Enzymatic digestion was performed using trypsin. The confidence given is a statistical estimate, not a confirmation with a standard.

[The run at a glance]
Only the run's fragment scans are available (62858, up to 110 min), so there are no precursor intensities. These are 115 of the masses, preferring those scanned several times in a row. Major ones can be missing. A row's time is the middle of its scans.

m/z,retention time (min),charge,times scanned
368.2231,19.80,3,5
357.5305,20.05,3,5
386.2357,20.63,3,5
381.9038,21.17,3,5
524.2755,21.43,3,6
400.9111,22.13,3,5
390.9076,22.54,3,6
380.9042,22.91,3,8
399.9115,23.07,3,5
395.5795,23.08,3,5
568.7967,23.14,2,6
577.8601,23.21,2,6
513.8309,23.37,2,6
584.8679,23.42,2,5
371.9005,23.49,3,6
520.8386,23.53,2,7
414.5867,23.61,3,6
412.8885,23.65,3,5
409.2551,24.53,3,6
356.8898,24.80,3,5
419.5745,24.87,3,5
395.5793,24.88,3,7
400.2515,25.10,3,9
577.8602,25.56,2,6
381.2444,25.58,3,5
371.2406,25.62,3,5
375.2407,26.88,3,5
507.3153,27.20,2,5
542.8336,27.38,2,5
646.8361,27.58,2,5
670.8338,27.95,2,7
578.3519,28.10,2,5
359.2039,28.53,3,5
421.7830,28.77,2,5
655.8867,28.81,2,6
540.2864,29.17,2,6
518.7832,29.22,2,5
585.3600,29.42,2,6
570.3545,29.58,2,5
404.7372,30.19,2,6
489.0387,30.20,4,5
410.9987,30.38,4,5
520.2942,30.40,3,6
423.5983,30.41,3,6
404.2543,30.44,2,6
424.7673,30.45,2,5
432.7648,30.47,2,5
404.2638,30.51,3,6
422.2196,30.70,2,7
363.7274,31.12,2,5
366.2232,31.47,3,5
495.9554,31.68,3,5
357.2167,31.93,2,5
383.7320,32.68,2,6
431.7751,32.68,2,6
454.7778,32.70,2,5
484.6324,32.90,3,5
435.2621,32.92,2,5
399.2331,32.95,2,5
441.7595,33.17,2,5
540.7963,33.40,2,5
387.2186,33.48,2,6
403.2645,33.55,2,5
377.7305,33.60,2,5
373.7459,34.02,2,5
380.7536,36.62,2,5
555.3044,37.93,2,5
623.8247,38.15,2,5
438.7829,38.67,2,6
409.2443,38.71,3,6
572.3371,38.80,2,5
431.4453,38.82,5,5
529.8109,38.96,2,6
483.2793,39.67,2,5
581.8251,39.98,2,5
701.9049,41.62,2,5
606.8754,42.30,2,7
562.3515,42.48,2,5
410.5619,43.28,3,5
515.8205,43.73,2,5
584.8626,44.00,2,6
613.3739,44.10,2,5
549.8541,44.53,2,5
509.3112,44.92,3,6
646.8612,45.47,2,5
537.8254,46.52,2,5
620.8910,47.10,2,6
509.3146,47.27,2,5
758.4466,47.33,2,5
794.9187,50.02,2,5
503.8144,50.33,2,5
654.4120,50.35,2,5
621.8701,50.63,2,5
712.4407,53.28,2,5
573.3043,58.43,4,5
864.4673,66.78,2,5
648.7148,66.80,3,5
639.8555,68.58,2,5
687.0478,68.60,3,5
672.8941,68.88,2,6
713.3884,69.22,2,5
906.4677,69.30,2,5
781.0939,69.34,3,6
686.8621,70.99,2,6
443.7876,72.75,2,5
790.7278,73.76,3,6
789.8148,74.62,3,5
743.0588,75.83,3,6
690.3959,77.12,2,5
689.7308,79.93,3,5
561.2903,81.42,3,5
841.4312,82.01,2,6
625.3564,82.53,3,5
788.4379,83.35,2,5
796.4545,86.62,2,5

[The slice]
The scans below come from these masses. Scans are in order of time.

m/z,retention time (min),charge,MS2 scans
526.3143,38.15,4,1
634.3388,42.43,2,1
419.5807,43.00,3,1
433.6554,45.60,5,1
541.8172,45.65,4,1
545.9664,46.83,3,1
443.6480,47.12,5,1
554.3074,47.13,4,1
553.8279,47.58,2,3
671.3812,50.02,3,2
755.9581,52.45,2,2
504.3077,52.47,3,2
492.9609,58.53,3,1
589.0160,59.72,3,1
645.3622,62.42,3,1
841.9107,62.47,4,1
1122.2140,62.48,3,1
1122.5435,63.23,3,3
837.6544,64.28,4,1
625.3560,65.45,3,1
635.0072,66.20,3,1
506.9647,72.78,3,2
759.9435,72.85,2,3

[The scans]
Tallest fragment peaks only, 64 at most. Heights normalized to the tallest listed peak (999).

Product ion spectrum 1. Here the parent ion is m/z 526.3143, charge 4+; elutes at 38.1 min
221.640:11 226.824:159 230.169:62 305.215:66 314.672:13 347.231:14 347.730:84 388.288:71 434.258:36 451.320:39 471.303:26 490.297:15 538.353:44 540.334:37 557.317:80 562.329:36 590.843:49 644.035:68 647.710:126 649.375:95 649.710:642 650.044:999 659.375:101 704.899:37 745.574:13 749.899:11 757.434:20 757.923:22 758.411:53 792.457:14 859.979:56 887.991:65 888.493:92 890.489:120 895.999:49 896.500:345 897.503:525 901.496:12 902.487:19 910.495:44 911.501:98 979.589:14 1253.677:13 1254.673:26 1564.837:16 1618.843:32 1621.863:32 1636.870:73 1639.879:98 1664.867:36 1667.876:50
Best hit: (tmtpro)-EQEK(tmtpro)GLDRSK(tmtpro)
Confidence: 90%
Close rivals: none in contention
Fragment annotation:
| m/z | ion |
|---|---|
| 451.320 | y1 |
| 538.353 | y2 |
| 347.730 | y3^2+ |
| 979.589 | y6 |
| 490.297 | y6^2+ |
| 471.303 | y7^3+ |
| 434.258 | b1 |
| 562.329 | b4^2+ |
| 590.843 | b5^2+ |
| 704.899 | b7^2+ |
| 792.457 | y4-NH3 |
| 305.215 | tag ion |

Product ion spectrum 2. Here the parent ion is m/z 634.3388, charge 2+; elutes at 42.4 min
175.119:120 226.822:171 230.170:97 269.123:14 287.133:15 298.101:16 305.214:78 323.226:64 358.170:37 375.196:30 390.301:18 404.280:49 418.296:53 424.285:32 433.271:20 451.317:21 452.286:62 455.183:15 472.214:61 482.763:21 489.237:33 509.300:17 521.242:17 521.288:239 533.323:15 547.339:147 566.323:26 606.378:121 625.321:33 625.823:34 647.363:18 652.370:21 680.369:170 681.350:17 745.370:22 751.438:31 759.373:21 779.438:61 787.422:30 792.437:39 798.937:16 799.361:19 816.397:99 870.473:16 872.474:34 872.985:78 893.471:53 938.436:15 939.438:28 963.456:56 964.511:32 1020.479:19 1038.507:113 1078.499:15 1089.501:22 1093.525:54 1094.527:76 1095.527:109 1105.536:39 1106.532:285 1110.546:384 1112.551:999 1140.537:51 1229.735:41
Best hit: (tmtpro)-FGGNVNAER
Confidence: 99%
Close rivals: none in contention
Fragment annotation:
| m/z | ion |
|---|---|
| 175.119 | y1 |
| 375.196 | y3 |
| 489.237 | y4 |
| 759.373 | y7 |
| 816.397 | y8 |
| 452.286 | b1 |
| 509.300 | b2 |
| 566.323 | b3 |
| 680.369 | b4 |
| 779.438 | b5 |
| 893.471 | b6 |
| 964.511 | b7 |
| 287.133 | y2-NH3 |
| 358.170 | y3-NH3 |
| 472.214 | y4-NH3 |
| 799.361 | y8-NH3 |
| 424.285 | a1 |
| 652.370 | a4 |
| 751.438 | a5 |
| 625.823 | prec-NH3^2+ |
| 305.214 | tag ion |

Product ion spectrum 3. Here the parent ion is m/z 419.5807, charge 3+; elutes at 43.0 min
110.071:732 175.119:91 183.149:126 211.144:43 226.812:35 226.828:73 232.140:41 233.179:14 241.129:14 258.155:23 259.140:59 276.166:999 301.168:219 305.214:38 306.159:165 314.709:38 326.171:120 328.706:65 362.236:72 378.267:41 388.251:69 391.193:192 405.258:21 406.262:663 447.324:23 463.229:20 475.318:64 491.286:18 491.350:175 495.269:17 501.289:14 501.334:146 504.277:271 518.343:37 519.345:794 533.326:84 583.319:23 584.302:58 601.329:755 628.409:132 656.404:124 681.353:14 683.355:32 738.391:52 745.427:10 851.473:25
Best hit: (tmtpro)-TLHPLDTR
Confidence: 99%
Close rivals: none in contention
Fragment annotation:
| m/z | ion |
|---|---|
| 175.119 | y1 |
| 276.166 | y2 |
| 391.193 | y3 |
| 504.277 | y4 |
| 601.329 | y5 |
| 301.168 | y5^2+ |
| 738.391 | y6 |
| 851.473 | y7 |
| 406.262 | b1 |
| 519.345 | b2 |
| 656.404 | b3 |
| 328.706 | b3^2+ |
| 491.286 | b6^2+ |
| 258.155 | y2-H2O |
| 259.140 | y2-NH3 |
| 583.319 | y5-H2O |
| 584.302 | y5-NH3 |
| 501.334 | b2-H2O |
| 378.267 | a1 |
| 491.350 | a2 |
| 628.409 | a3 |
| 183.149 | internal PL-CO |
| 211.144 | internal PL |
| 326.171 | internal PLD |
| 463.229 | internal HPLD |
| 110.071 | imm(H) |
| 305.214 | tag ion |

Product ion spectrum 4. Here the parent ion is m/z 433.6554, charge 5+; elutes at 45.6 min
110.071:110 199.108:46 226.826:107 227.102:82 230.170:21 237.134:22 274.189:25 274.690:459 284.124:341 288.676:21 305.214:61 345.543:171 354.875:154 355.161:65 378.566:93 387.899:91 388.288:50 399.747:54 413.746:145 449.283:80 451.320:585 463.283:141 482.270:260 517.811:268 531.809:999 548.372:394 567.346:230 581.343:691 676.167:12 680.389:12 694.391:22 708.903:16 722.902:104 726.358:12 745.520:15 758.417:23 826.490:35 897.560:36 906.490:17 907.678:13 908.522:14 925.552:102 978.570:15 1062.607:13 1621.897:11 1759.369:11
Best hit: (tmtpro)-RDIHVHVPEGATPK(tmtpro)
Confidence: 99%
Close rivals: none in contention
Fragment annotation:
| m/z | ion |
|---|---|
| 451.320 | y1 |
| 548.372 | y2 |
| 274.690 | y2^2+ |
| 288.676 | b2^2+ |
| 826.490 | b4 |
| 413.746 | b4^2+ |
| 925.552 | b5 |
| 463.283 | b5^2+ |
| 1062.607 | b6 |
| 531.809 | b6^2+ |
| 354.875 | b6^3+ |
| 581.343 | b7^2+ |
| 387.899 | b7^3+ |
| 694.391 | b9^2+ |
| 722.902 | b10^2+ |
| 482.270 | b10^3+ |
| 758.417 | b11^2+ |
| 908.522 | b5-NH3 |
| 897.560 | a5 |
| 199.108 | internal TP |
| 227.102 | internal PE |
| 237.134 | internal HV |
| 284.124 | internal PEG |
| 355.161 | internal PEGA |
| 110.071 | imm(H) |
| 305.214 | tag ion |

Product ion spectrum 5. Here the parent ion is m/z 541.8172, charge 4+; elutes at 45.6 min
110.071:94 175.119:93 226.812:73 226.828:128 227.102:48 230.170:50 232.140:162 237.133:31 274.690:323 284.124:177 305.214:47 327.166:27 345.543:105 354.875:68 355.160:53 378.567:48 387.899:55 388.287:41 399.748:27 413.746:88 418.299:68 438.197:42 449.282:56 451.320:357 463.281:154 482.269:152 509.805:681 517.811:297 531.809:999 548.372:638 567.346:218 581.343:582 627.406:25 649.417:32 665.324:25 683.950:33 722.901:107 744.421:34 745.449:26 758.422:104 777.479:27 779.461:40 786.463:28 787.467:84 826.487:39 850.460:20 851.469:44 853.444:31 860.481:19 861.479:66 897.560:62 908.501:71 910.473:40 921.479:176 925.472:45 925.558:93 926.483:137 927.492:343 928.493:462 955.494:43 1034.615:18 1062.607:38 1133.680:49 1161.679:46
Same neutral mass as scan 4, in a different charge state and at about the same time. Recurring here: scan 4's b7^2+, b7^3+, b10^2+, b10^3+, b11^2+, y1, y2 and y2^2+.
Best hit: (tmtpro)-RDIHVHVPEGATPK(tmtpro)
Confidence: 99%
Close rivals: none in contention
Fragment annotation:
| m/z | ion |
|---|---|
| 451.320 | y1 |
| 548.372 | y2 |
| 274.690 | y2^2+ |
| 649.417 | y3 |
| 777.479 | y5 |
| 826.487 | b4 |
| 413.746 | b4^2+ |
| 925.558 | b5 |
| 463.281 | b5^2+ |
| 1062.607 | b6 |
| 531.809 | b6^2+ |
| 354.875 | b6^3+ |
| 1161.679 | b7 |
| 581.343 | b7^2+ |
| 387.899 | b7^3+ |
| 722.901 | b10^2+ |
| 482.269 | b10^3+ |
| 758.422 | b11^2+ |
| 897.560 | a5 |
| 1034.615 | a6 |
| 1133.680 | a7 |
| 227.102 | internal PE |
| 237.133 | internal HV |
| 284.124 | internal PEG |
| 327.166 | internal GATP |
| 355.160 | internal PEGA |
| 110.071 | imm(H) |
| 305.214 | tag ion |

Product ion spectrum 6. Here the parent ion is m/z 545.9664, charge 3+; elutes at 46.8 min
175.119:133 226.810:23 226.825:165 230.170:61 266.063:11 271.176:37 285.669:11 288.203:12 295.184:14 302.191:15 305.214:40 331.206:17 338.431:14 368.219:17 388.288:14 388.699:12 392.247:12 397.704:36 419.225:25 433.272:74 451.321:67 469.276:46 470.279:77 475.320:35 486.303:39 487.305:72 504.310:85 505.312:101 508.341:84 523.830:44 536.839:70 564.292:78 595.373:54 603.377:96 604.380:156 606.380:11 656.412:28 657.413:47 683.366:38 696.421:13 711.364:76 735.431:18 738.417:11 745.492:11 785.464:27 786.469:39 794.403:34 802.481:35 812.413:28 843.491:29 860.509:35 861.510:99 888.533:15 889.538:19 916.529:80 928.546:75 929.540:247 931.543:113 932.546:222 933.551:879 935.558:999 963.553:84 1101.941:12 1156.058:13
Best hit: (tmtpro)-SN(deam)GFTAGTSGK(tmtpro)
Confidence: 90%
Close rivals: none in contention
Fragment annotation:
| m/z | ion |
|---|---|
| 451.321 | y1 |
| 508.341 | y2 |
| 595.373 | y3 |
| 696.421 | y4 |
| 392.247 | b1 |
| 564.292 | b3 |
| 711.364 | b4 |
| 812.413 | b5 |
| 735.431 | y5-H2O |
| 368.219 | y5-H2O^2+ |
| 794.403 | b5-H2O |
| 683.366 | a4 |
| 305.214 | tag ion |

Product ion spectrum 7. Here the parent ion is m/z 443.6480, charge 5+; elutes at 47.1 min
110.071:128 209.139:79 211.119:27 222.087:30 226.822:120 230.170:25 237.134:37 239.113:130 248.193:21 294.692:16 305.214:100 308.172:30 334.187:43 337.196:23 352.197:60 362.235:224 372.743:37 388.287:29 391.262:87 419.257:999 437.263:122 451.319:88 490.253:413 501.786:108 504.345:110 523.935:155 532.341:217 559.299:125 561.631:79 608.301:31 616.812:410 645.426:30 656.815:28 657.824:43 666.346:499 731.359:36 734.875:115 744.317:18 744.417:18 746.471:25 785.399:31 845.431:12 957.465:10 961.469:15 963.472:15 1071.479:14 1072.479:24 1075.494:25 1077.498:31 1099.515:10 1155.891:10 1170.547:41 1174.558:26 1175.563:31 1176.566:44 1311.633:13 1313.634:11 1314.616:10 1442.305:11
Best hit: (tmtpro)-GGILTHVDDEERHK(tmtpro)
Confidence: 99%
Close rivals: none in contention
Fragment annotation:
| m/z | ion |
|---|---|
| 451.319 | y1 |
| 294.692 | y2^2+ |
| 372.743 | y3^2+ |
| 437.263 | y4^2+ |
| 501.786 | y5^2+ |
| 559.299 | y6^2+ |
| 616.812 | y7^2+ |
| 666.346 | y8^2+ |
| 734.875 | y9^2+ |
| 490.253 | y9^3+ |
| 785.399 | y10^2+ |
| 523.935 | y10^3+ |
| 561.631 | y11^3+ |
| 362.235 | b1 |
| 419.257 | b2 |
| 532.341 | b3 |
| 645.426 | b4 |
| 746.471 | b5 |
| 608.301 | y7-NH3^2+ |
| 391.262 | a2 |
| 504.345 | a3 |
| 209.139 | internal HV-CO |
| 211.119 | internal TH-CO |
| 237.134 | internal HV |
| 239.113 | internal TH |
| 334.187 | internal LTH-H2O |
| 352.197 | internal LTH |
| 110.071 | imm(H) |
| 305.214 | tag ion |

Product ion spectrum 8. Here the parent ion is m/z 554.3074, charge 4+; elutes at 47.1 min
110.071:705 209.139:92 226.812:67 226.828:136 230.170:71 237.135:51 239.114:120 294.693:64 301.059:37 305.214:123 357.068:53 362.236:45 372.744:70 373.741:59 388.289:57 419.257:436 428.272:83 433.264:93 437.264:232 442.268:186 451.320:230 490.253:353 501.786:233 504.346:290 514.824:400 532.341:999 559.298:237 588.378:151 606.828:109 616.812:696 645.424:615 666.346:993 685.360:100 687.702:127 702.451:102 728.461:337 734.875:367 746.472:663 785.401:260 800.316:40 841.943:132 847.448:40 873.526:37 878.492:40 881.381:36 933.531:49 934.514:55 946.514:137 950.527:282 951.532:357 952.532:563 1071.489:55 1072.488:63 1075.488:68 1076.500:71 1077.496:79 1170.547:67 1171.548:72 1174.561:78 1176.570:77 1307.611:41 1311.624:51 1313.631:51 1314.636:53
The same neutral mass as scan 7, at another charge and at about the same time. The peaks in common include scan 7's y4^2+, y5^2+, y6^2+, y7^2+, y8^2+, y9^2+, y9^3+ and y10^2+.
Best hit: (tmtpro)-GGILTHVDDEERHK(tmtpro)
Confidence: 99%
Close rivals: none in contention
Fragment annotation:
| m/z | ion |
|---|---|
| 451.320 | y1 |
| 588.378 | y2 |
| 294.693 | y2^2+ |
| 372.744 | y3^2+ |
| 873.526 | y4 |
| 437.264 | y4^2+ |
| 501.786 | y5^2+ |
| 559.298 | y6^2+ |
| 616.812 | y7^2+ |
| 666.346 | y8^2+ |
| 734.875 | y9^2+ |
| 490.253 | y9^3+ |
| 785.401 | y10^2+ |
| 841.943 | y11^2+ |
| 362.236 | b1 |
| 419.257 | b2 |
| 532.341 | b3 |
| 645.424 | b4 |
| 746.472 | b5 |
| 442.268 | b6^2+ |
| 606.828 | b9^2+ |
| 728.461 | b5-H2O |
| 433.264 | b6-H2O^2+ |
| 504.346 | a3 |
| 209.139 | internal HV-CO |
| 237.135 | internal HV |
| 239.114 | internal TH |
| 110.071 | imm(H) |
| 305.214 | tag ion |

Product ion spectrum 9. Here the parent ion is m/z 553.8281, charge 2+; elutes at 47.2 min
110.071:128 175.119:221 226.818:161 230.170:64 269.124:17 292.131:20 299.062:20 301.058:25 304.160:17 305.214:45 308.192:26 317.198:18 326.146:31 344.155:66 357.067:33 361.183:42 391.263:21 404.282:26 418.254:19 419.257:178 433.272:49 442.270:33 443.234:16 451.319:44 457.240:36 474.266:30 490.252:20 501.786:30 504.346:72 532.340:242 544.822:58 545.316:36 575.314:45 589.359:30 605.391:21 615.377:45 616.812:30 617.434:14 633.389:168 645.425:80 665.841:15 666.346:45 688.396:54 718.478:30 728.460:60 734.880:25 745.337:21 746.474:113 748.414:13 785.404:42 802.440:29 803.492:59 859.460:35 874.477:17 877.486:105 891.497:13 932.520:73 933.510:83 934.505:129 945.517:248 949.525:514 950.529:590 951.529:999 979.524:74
Best hit: (tmtpro)-NLTIGER
Confidence: 99%
Close rivals: none in contention
Fragment annotation:
| m/z | ion |
|---|---|
| 175.119 | y1 |
| 304.160 | y2 |
| 361.183 | y3 |
| 474.266 | y4 |
| 575.314 | y5 |
| 688.396 | y6 |
| 419.257 | b1 |
| 532.340 | b2 |
| 633.389 | b3 |
| 746.474 | b4 |
| 803.492 | b5 |
| 344.155 | y3-NH3 |
| 457.240 | y4-NH3 |
| 615.377 | b3-H2O |
| 728.460 | b4-H2O |
| 391.263 | a1 |
| 504.346 | a2 |
| 605.391 | a3 |
| 718.478 | a4 |
| 544.822 | prec-H2O^2+ |
| 545.316 | prec-NH3^2+ |
| 305.214 | tag ion |

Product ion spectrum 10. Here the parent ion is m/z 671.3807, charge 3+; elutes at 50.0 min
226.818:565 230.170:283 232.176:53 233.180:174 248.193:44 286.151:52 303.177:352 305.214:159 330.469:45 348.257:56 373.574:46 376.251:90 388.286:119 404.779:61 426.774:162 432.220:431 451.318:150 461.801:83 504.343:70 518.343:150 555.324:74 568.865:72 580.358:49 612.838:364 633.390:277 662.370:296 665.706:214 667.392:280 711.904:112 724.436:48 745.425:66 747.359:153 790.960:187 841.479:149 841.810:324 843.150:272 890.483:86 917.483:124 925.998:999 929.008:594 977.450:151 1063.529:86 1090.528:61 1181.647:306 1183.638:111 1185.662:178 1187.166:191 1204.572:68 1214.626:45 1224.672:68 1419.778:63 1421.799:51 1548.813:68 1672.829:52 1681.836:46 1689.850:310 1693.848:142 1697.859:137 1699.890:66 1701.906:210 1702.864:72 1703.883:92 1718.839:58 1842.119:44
Best hit: (tmtpro)-AK(tmtpro)NITELSDEQR
Confidence: 99%
Close rivals: none in contention
Fragment annotation:
| m/z | ion |
|---|---|
| 303.177 | y2 |
| 432.220 | y3 |
| 747.359 | y6 |
| 977.450 | y8 |
| 1090.528 | y9 |
| 1204.572 | y10 |
| 376.251 | b1 |
| 404.779 | b2^2+ |
| 461.801 | b3^2+ |
| 518.343 | b4^2+ |
| 568.865 | b5^2+ |
| 633.390 | b6^2+ |
| 790.960 | b9^2+ |
| 286.151 | y2-NH3 |
| 724.436 | b8-H2O^2+ |
| 348.257 | a1 |
| 665.706 | prec-NH3^3+ |
| 305.214 | tag ion |

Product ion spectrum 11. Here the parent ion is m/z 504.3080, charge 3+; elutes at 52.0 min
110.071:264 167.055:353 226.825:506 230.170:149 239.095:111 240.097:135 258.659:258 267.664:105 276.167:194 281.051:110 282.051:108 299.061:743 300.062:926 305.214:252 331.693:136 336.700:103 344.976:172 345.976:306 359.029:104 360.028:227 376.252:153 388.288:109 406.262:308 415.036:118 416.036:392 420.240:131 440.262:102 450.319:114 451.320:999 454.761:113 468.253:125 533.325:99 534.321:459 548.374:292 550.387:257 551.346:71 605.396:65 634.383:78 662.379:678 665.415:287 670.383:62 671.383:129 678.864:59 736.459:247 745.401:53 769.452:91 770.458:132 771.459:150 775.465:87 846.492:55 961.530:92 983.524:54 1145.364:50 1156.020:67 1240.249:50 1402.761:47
Best hit: (tmtpro)-TQQLADVK(tmtpro)
Confidence: 99%
Close rivals: none in contention
Fragment annotation:
| m/z | ion |
|---|---|
| 451.320 | y1 |
| 550.387 | y2 |
| 665.415 | y3 |
| 736.459 | y4 |
| 406.262 | b1 |
| 534.321 | b2 |
| 662.379 | b3 |
| 775.465 | b4 |
| 846.492 | b5 |
| 961.530 | b6 |
| 634.383 | a3 |
| 305.214 | tag ion |

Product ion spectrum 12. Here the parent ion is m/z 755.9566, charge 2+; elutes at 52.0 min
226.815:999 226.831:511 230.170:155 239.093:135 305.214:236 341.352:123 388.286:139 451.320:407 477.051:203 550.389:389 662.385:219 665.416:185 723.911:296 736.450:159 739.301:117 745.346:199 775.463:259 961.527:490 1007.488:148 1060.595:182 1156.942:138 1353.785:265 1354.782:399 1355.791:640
Same neutral mass as scan 11, at another charge and at about the same time. The peaks in common include that scan's b3, b4, b6, y1, y2, y3 and y4.
Best hit: (tmtpro)-TQQLADVK(tmtpro)
Confidence: 99%
Close rivals: none in contention
Fragment annotation:
| m/z | ion |
|---|---|
| 451.320 | y1 |
| 550.389 | y2 |
| 665.416 | y3 |
| 736.450 | y4 |
| 662.385 | b3 |
| 775.463 | b4 |
| 961.527 | b6 |
| 1060.595 | b7 |
| 305.214 | tag ion |

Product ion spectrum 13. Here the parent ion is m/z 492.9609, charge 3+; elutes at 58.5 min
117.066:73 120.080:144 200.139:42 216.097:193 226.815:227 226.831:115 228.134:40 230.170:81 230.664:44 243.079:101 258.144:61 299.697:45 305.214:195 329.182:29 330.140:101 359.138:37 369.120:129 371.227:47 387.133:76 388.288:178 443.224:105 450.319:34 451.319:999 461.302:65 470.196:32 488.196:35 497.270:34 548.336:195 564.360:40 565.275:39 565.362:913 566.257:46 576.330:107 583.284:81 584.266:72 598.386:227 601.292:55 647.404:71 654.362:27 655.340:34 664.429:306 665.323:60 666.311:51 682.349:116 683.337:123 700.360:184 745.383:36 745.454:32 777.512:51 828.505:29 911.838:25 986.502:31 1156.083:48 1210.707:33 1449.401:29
Best hit: NTNITGVIVNK(tmtpro)
Confidence: 99%
Close rivals: none in contention
Fragment annotation:
| m/z | ion |
|---|---|
| 451.319 | y1 |
| 565.362 | y2 |
| 664.429 | y3 |
| 777.512 | y4 |
| 216.097 | b2 |
| 330.140 | b3 |
| 443.224 | b4 |
| 601.292 | b6 |
| 700.360 | b7 |
| 548.336 | y2-NH3 |
| 647.404 | y3-NH3 |
| 583.284 | b6-H2O |
| 584.266 | b6-NH3 |
| 682.349 | b7-H2O |
| 683.337 | b7-NH3 |
| 200.139 | internal NI-CO |
| 228.134 | internal NI |
| 258.144 | internal TGV |
| 329.182 | internal TNI |
| 371.227 | internal ITGV |
| 305.214 | tag ion |

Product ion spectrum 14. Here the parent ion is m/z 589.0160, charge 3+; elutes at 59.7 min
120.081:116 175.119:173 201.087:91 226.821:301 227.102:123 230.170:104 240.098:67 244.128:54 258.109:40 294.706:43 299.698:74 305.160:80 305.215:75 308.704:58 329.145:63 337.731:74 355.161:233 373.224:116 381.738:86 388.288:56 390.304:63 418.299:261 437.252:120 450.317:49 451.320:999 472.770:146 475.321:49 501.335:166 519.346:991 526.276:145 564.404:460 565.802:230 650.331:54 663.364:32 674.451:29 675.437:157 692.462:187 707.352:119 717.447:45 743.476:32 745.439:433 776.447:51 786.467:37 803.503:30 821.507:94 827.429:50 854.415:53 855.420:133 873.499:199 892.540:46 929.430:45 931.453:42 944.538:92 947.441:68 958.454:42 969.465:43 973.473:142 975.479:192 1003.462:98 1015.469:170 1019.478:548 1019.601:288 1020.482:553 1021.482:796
Best hit: (tmtpro)-LTPEQAEQIK(tmtpro)
Confidence: 99%
Close rivals: none in contention
Fragment annotation:
| m/z | ion |
|---|---|
| 451.320 | y1 |
| 564.404 | y2 |
| 692.462 | y3 |
| 821.507 | y4 |
| 892.540 | y5 |
| 418.299 | b1 |
| 519.346 | b2 |
| 745.439 | b4 |
| 873.499 | b5 |
| 944.538 | b6 |
| 674.451 | y3-H2O |
| 675.437 | y3-NH3 |
| 501.335 | b2-H2O |
| 390.304 | a1 |
| 717.447 | a4 |
| 329.145 | internal EQA |
| 355.161 | internal PEQ |
| 305.215 | tag ion |

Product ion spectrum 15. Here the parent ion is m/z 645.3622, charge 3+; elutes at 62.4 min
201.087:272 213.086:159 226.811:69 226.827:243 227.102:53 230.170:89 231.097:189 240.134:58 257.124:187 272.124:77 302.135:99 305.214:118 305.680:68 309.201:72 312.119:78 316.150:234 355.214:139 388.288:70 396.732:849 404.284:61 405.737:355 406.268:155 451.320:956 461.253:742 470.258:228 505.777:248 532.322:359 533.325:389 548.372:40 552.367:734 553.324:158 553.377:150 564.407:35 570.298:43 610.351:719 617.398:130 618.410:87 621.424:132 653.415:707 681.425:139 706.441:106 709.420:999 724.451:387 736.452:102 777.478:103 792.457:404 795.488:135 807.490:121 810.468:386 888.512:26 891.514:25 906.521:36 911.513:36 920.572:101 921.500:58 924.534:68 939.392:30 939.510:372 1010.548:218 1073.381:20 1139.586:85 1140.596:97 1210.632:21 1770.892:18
Best hit: (tmtpro)-TFGVTEAEAATTK(tmtpro)
Confidence: 99%
Close rivals: none in contention
Fragment annotation:
| m/z | ion |
|---|---|
| 451.320 | y1 |
| 552.367 | y2 |
| 653.415 | y3 |
| 724.451 | y4 |
| 795.488 | y5 |
| 924.534 | y6 |
| 461.253 | y11^3+ |
| 610.351 | b3 |
| 709.420 | b4 |
| 810.468 | b5 |
| 939.510 | b6 |
| 1010.548 | b7 |
| 1139.586 | b8 |
| 1210.632 | b9 |
| 706.441 | y4-H2O |
| 777.478 | y5-H2O |
| 906.521 | y6-H2O |
| 792.457 | b5-H2O |
| 921.500 | b6-H2O |
| 681.425 | a4 |
| 911.513 | a6 |
| 201.087 | internal EA |
| 213.086 | internal TE-H2O |
| 231.097 | internal TE |
| 272.124 | internal AEA |
| 302.135 | internal TEA |
| 305.214 | tag ion |
| 1140.596 | b8 isotope |

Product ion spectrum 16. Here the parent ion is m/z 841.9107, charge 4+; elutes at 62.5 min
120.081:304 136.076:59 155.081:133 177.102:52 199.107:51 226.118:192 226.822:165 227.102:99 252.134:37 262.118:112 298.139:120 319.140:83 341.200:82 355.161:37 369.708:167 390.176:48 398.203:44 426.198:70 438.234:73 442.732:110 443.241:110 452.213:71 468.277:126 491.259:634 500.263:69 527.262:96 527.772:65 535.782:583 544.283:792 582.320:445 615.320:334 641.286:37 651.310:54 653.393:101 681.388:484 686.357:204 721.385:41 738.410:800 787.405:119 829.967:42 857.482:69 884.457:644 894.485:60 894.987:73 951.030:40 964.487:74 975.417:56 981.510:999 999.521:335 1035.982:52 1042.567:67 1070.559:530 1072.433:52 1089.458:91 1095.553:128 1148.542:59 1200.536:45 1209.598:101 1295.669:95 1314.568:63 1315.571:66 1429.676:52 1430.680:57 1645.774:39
Best hit: (tmtpro)-YNVGFNAPGAPEAGATNGYNNPPTAAPGNTR
Confidence: 99%
Close rivals: none in contention
Fragment annotation:
| m/z | ion |
|---|---|
| 544.283 | y5 |
| 615.320 | y6 |
| 686.357 | y7 |
| 787.405 | y8 |
| 884.457 | y9 |
| 442.732 | y9^2+ |
| 981.510 | y10 |
| 491.259 | y10^2+ |
| 1095.553 | y11 |
| 1209.598 | y12 |
| 1429.676 | y14 |
| 468.277 | b1 |
| 582.320 | b2 |
| 681.388 | b3 |
| 738.410 | b4 |
| 999.521 | b6 |
| 1070.559 | b7 |
| 1295.669 | b10 |
| 527.262 | y5-NH3 |
| 964.487 | y10-NH3 |
| 721.385 | b4-NH3 |
| 653.393 | a3 |
| 1042.567 | a7 |
| 155.081 | internal PG |
| 199.107 | internal PT |
| 226.118 | internal APG |
| 227.102 | internal PE |
| 262.118 | internal FN |
| 298.139 | internal APE |
| 319.140 | internal GFN |
| 355.161 | internal GAPE |
| 390.176 | internal GFNA |
| 426.198 | internal PEAGA |
| 438.234 | internal PPTAA |
| 452.213 | internal PGAPE |
| 120.081 | imm(F) |
| 136.076 | imm(Y) |
| 1430.680 | y14 isotope |

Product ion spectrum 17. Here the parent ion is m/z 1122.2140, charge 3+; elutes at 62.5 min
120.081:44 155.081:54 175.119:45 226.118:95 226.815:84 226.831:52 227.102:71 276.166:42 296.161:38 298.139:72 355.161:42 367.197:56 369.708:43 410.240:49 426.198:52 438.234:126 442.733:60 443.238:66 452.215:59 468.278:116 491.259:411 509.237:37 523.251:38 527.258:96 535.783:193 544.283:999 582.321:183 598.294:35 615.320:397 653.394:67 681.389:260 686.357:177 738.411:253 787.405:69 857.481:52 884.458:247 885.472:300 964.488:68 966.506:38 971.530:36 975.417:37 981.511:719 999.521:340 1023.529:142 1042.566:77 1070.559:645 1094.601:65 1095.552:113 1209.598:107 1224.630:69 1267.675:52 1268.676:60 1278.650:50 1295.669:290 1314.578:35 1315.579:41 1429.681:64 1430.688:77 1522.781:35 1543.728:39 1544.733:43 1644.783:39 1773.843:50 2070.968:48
The same neutral mass as scan 16, in a different charge state and at about the same time. Shared peaks include scan 16's y8, y9, y9^2+, y10, y10^2+, y11, y12 and y14.
Best hit: (tmtpro)-YNVGFNAPGAPEAGATNGYNNPPTAAPGNTR
Confidence: 99%
Close rivals: none in contention
Fragment annotation:
| m/z | ion |
|---|---|
| 175.119 | y1 |
| 276.166 | y2 |
| 544.283 | y5 |
| 615.320 | y6 |
| 686.357 | y7 |
| 787.405 | y8 |
| 884.458 | y9 |
| 442.733 | y9^2+ |
| 981.511 | y10 |
| 491.259 | y10^2+ |
| 1095.552 | y11 |
| 1209.598 | y12 |
| 1429.681 | y14 |
| 1543.728 | y15 |
| 1644.783 | y16 |
| 468.278 | b1 |
| 582.321 | b2 |
| 681.389 | b3 |
| 738.411 | b4 |
| 885.472 | b5 |
| 999.521 | b6 |
| 1070.559 | b7 |
| 1224.630 | b9 |
| 1295.669 | b10 |
| 527.258 | y5-NH3 |
| 598.294 | y6-NH3 |
| 964.488 | y10-NH3 |
| 1278.650 | b10-NH3 |
| 653.394 | a3 |
| 857.481 | a5 |
| 971.530 | a6 |
| 1042.566 | a7 |
| 1267.675 | a10 |
| 155.081 | internal PG |
| 226.118 | internal APG |
| 227.102 | internal PE |
| 296.161 | internal PPT |
| 298.139 | internal APE |
| 355.161 | internal GAPE |
| 367.197 | internal PPTA |
| 426.198 | internal PEAGA |
| 438.234 | internal PPTAA |
| 452.215 | internal PGAPE |
| 523.251 | internal PGAPEA |
| 120.081 | imm(F) |
| 443.238 | y9^2+ isotope |
| 1268.676 | a10 isotope |
| 1430.688 | y14 isotope |
| 1544.733 | y15 isotope |

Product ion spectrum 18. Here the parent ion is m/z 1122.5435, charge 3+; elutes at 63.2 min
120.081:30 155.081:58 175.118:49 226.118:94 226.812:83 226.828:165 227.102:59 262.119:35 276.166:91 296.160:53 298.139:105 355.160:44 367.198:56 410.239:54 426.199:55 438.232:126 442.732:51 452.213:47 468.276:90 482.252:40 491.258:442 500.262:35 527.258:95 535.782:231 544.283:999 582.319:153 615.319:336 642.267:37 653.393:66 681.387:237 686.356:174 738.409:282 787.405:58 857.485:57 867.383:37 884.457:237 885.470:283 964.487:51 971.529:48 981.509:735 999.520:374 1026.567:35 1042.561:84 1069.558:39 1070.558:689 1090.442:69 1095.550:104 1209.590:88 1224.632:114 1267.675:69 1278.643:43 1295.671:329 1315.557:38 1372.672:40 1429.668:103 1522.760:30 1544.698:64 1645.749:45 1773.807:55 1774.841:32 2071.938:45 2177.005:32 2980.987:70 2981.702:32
Relative to scan 17, the neutral mass is about 0.99 Da heavier. Recurring here: that scan's y8, y9, y9^2+, y10, y10^2+, y11, y12 and y14. Moved by the same mass: that scan's y15 to 1544.698, y16 to 1645.749.
Best hit: (tmtpro)-YNVGFNAPGAPEAGATN(deam)GYNNPPTAAPGNTR
Confidence: 99%
Close rivals: none in contention
Fragment annotation:
| m/z | ion |
|---|---|
| 175.118 | y1 |
| 276.166 | y2 |
| 544.283 | y5 |
| 615.319 | y6 |
| 686.356 | y7 |
| 787.405 | y8 |
| 884.457 | y9 |
| 442.732 | y9^2+ |
| 981.509 | y10 |
| 491.258 | y10^2+ |
| 1095.550 | y11 |
| 1209.590 | y12 |
| 1429.668 | y14 |
| 1544.698 | y15 |
| 1645.749 | y16 |
| 1773.807 | y18 |
| 468.276 | b1 |
| 582.319 | b2 |
| 681.387 | b3 |
| 738.409 | b4 |
| 885.470 | b5 |
| 999.520 | b6 |
| 1070.558 | b7 |
| 1224.632 | b9 |
| 1295.671 | b10 |
| 527.258 | y5-NH3 |
| 964.487 | y10-NH3 |
| 482.252 | y10-H2O^2+ |
| 1278.643 | b10-NH3 |
| 653.393 | a3 |
| 857.485 | a5 |
| 971.529 | a6 |
| 1042.561 | a7 |
| 1267.675 | a10 |
| 155.081 | internal PG |
| 226.118 | internal APG |
| 227.102 | internal PE |
| 262.119 | internal FN |
| 296.160 | internal PPT |
| 298.139 | internal APE |
| 355.160 | internal GAPE |
| 367.198 | internal PPTA |
| 426.199 | internal PEAGA |
| 438.232 | internal PPTAA |
| 452.213 | internal PGAPE |
| 120.081 | imm(F) |

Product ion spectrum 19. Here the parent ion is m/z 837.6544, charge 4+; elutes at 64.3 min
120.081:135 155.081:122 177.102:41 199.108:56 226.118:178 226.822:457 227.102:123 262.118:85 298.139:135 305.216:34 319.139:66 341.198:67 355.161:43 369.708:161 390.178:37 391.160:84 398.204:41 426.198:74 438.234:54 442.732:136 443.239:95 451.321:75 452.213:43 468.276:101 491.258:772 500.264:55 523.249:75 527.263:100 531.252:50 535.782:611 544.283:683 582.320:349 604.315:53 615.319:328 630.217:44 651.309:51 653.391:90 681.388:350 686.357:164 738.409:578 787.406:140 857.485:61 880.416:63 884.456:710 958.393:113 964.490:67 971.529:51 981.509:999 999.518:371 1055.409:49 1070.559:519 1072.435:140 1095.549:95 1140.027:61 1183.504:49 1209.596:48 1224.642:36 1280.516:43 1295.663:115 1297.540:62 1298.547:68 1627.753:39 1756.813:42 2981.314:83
Compared with scan 16, the neutral mass is about 17.03 Da lighter. Recurring here: scan 16's y7, y8, y9, y9^2+, y10, y10^2+, y11 and y12.
Best hit: (tmtpro)-YNVGFNAPGAPEAGATN(-nh3)GYNNPPTAAPGNTR
Confidence: 60%
Close rivals: none in contention
Fragment annotation:
| m/z | ion |
|---|---|
| 544.283 | y5 |
| 615.319 | y6 |
| 686.357 | y7 |
| 787.406 | y8 |
| 884.456 | y9 |
| 442.732 | y9^2+ |
| 981.509 | y10 |
| 491.258 | y10^2+ |
| 1095.549 | y11 |
| 1209.596 | y12 |
| 1627.753 | y16 |
| 468.276 | b1 |
| 582.320 | b2 |
| 681.388 | b3 |
| 738.409 | b4 |
| 999.518 | b6 |
| 1070.559 | b7 |
| 1224.642 | b9 |
| 1295.663 | b10 |
| 964.490 | y10-NH3 |
| 653.391 | a3 |
| 971.529 | a6 |
| 155.081 | internal PG |
| 199.108 | internal PT |
| 226.118 | internal APG |
| 227.102 | internal PE |
| 262.118 | internal FN |
| 298.139 | internal APE |
| 319.139 | internal GFN |
| 355.161 | internal GAPE |
| 390.178 | internal GFNA |
| 426.198 | internal PEAGA |
| 438.234 | internal PPTAA |
| 452.213 | internal PGAPE |
| 523.249 | internal PGAPEA |
| 120.081 | imm(F) |
| 305.216 | tag ion |

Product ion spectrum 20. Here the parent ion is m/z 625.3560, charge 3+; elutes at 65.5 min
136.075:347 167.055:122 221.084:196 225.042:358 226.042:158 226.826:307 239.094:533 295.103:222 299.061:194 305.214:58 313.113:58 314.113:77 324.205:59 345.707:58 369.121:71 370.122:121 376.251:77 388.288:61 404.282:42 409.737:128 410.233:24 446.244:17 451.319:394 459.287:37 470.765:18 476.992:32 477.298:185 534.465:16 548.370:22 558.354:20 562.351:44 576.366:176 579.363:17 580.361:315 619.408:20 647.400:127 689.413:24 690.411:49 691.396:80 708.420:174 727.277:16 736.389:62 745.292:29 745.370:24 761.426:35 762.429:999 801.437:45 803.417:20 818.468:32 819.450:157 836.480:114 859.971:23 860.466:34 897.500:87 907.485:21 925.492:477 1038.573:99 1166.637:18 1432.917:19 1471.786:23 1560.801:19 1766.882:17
Best hit: (tmtpro)-ATVADYIQQEK(tmtpro)
Confidence: 99%
Close rivals: none in contention
Fragment annotation:
| m/z | ion |
|---|---|
| 451.319 | y1 |
| 580.361 | y2 |
| 708.420 | y3 |
| 836.480 | y4 |
| 376.251 | b1 |
| 477.298 | b2 |
| 576.366 | b3 |
| 647.400 | b4 |
| 762.429 | b5 |
| 925.492 | b6 |
| 1038.573 | b7 |
| 1166.637 | b8 |
| 562.351 | y2-H2O |
| 690.411 | y3-H2O |
| 691.396 | y3-NH3 |
| 345.707 | y3-H2O^2+ |
| 818.468 | y4-H2O |
| 819.450 | y4-NH3 |
| 409.737 | y4-H2O^2+ |
| 410.233 | y4-NH3^2+ |
| 459.287 | b2-H2O |
| 558.354 | b3-H2O |
| 907.485 | b6-H2O |
| 548.370 | a3 |
| 619.408 | a4 |
| 897.500 | a6 |
| 136.075 | imm(Y) |
| 305.214 | tag ion |

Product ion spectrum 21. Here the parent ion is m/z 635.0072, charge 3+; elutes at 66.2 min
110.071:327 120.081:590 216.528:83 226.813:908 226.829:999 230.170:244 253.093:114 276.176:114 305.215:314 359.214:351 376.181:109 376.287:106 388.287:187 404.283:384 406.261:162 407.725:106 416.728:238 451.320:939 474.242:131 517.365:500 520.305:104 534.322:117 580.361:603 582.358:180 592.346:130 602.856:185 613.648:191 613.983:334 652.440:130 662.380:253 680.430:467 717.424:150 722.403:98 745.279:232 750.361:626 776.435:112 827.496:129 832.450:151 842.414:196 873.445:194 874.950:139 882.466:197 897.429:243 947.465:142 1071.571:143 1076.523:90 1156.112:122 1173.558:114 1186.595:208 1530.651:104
Best hit: (tmtpro)-VLYFEN(deam)DHEK(tmtpro)
Confidence: 99%
Close rivals: none in contention
Fragment annotation:
| m/z | ion |
|---|---|
| 451.320 | y1 |
| 580.361 | y2 |
| 717.424 | y3 |
| 359.214 | y3^2+ |
| 832.450 | y4 |
| 416.728 | y4^2+ |
| 947.465 | y5 |
| 474.242 | y5^2+ |
| 1076.523 | y6 |
| 750.361 | y9^2+ |
| 404.283 | b1 |
| 517.365 | b2 |
| 680.430 | b3 |
| 827.496 | b4 |
| 1071.571 | b6 |
| 1186.595 | b7 |
| 407.725 | y4-H2O^2+ |
| 376.287 | a1 |
| 652.440 | a3 |
| 253.093 | internal DH |
| 110.071 | imm(H) |
| 120.081 | imm(F) |
| 305.215 | tag ion |

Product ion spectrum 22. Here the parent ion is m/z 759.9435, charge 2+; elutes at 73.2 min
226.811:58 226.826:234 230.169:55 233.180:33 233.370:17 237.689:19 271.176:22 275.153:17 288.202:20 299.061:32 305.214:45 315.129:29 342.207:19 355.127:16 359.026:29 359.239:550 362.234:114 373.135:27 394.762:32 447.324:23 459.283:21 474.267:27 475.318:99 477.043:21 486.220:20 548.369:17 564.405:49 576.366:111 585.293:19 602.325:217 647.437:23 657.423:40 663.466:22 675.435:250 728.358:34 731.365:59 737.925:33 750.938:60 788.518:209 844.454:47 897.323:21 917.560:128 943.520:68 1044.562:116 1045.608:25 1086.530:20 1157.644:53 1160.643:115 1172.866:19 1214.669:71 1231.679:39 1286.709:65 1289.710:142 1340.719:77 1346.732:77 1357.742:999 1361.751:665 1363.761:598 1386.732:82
Best hit: (tmtpro)-GLTVIEQDALR
Confidence: 99%
Close rivals: none in contention
Fragment annotation:
| m/z | ion |
|---|---|
| 288.202 | y2 |
| 359.239 | y3 |
| 474.267 | y4 |
| 602.325 | y5 |
| 731.365 | y6 |
| 844.454 | y7 |
| 943.520 | y8 |
| 1044.562 | y9 |
| 1157.644 | y10 |
| 362.234 | b1 |
| 475.318 | b2 |
| 576.366 | b3 |
| 675.435 | b4 |
| 788.518 | b5 |
| 917.560 | b6 |
| 1045.608 | b7 |
| 1160.643 | b8 |
| 1231.679 | b9 |
| 271.176 | y2-NH3 |
| 585.293 | y5-NH3 |
| 657.423 | b4-H2O |
| 447.324 | a2 |
| 548.369 | a3 |
| 647.437 | a4 |
| 750.938 | prec-H2O^2+ |
| 315.129 | internal QDA |
| 355.127 | internal EQD-H2O |
| 373.135 | internal EQD |
| 486.220 | internal IEQD |
| 305.214 | tag ion |

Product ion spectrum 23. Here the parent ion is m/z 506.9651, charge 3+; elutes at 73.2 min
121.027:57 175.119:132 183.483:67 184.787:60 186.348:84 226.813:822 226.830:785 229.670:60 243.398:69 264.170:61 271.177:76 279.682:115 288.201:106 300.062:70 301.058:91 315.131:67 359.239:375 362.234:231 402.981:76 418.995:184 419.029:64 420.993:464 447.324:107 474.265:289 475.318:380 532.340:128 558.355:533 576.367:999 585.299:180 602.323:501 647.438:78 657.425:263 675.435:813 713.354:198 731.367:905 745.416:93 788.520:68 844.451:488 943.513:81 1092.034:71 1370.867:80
Same neutral mass as scan 22, in a different charge state and at about the same time. Shared peaks include that scan's b5, y2, y3, y4, y5, y6, y7 and y8.
Best hit: (tmtpro)-GLTVIEQDALR
Confidence: 99%
Close rivals: none in contention
Fragment annotation:
| m/z | ion |
|---|---|
| 175.119 | y1 |
| 288.201 | y2 |
| 359.239 | y3 |
| 474.265 | y4 |
| 602.323 | y5 |
| 731.367 | y6 |
| 844.451 | y7 |
| 943.513 | y8 |
| 362.234 | b1 |
| 475.318 | b2 |
| 576.367 | b3 |
| 675.435 | b4 |
| 788.520 | b5 |
| 271.177 | y2-NH3 |
| 585.299 | y5-NH3 |
| 713.354 | y6-H2O |
| 558.355 | b3-H2O |
| 657.425 | b4-H2O |
| 447.324 | a2 |
| 647.438 | a4 |
| 315.131 | internal QDA |

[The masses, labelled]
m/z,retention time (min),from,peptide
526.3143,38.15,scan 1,(tmtpro)-EQEK(tmtpro)GLDRSK(tmtpro)
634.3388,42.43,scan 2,(tmtpro)-FGGNVNAER
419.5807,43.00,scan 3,(tmtpro)-TLHPLDTR
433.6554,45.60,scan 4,(tmtpro)-RDIHVHVPEGATPK(tmtpro)
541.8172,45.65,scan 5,(tmtpro)-RDIHVHVPEGATPK(tmtpro)
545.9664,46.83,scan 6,(tmtpro)-SN(deam)GFTAGTSGK(tmtpro)
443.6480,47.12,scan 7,(tmtpro)-GGILTHVDDEERHK(tmtpro)
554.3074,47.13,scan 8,(tmtpro)-GGILTHVDDEERHK(tmtpro)
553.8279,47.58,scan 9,(tmtpro)-NLTIGER
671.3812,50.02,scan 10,(tmtpro)-AK(tmtpro)NITELSDEQR
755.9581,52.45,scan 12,(tmtpro)-TQQLADVK(tmtpro)
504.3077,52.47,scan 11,(tmtpro)-TQQLADVK(tmtpro)
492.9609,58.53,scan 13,NTNITGVIVNK(tmtpro)
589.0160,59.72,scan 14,(tmtpro)-LTPEQAEQIK(tmtpro)
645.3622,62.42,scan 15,(tmtpro)-TFGVTEAEAATTK(tmtpro)
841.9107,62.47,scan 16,(tmtpro)-YNVGFNAPGAPEAGATNGYNNPPTAAPGNTR
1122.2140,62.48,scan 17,(tmtpro)-YNVGFNAPGAPEAGATNGYNNPPTAAPGNTR
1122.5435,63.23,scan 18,(tmtpro)-YNVGFNAPGAPEAGATN(deam)GYNNPPTAAPGNTR
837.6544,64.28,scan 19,(tmtpro)-YNVGFNAPGAPEAGATN(-nh3)GYNNPPTAAPGNTR (uncertain)
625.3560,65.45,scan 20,(tmtpro)-ATVADYIQQEK(tmtpro)
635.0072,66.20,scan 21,(tmtpro)-VLYFEN(deam)DHEK(tmtpro)
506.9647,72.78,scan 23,(tmtpro)-GLTVIEQDALR
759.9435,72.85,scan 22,(tmtpro)-GLTVIEQDALR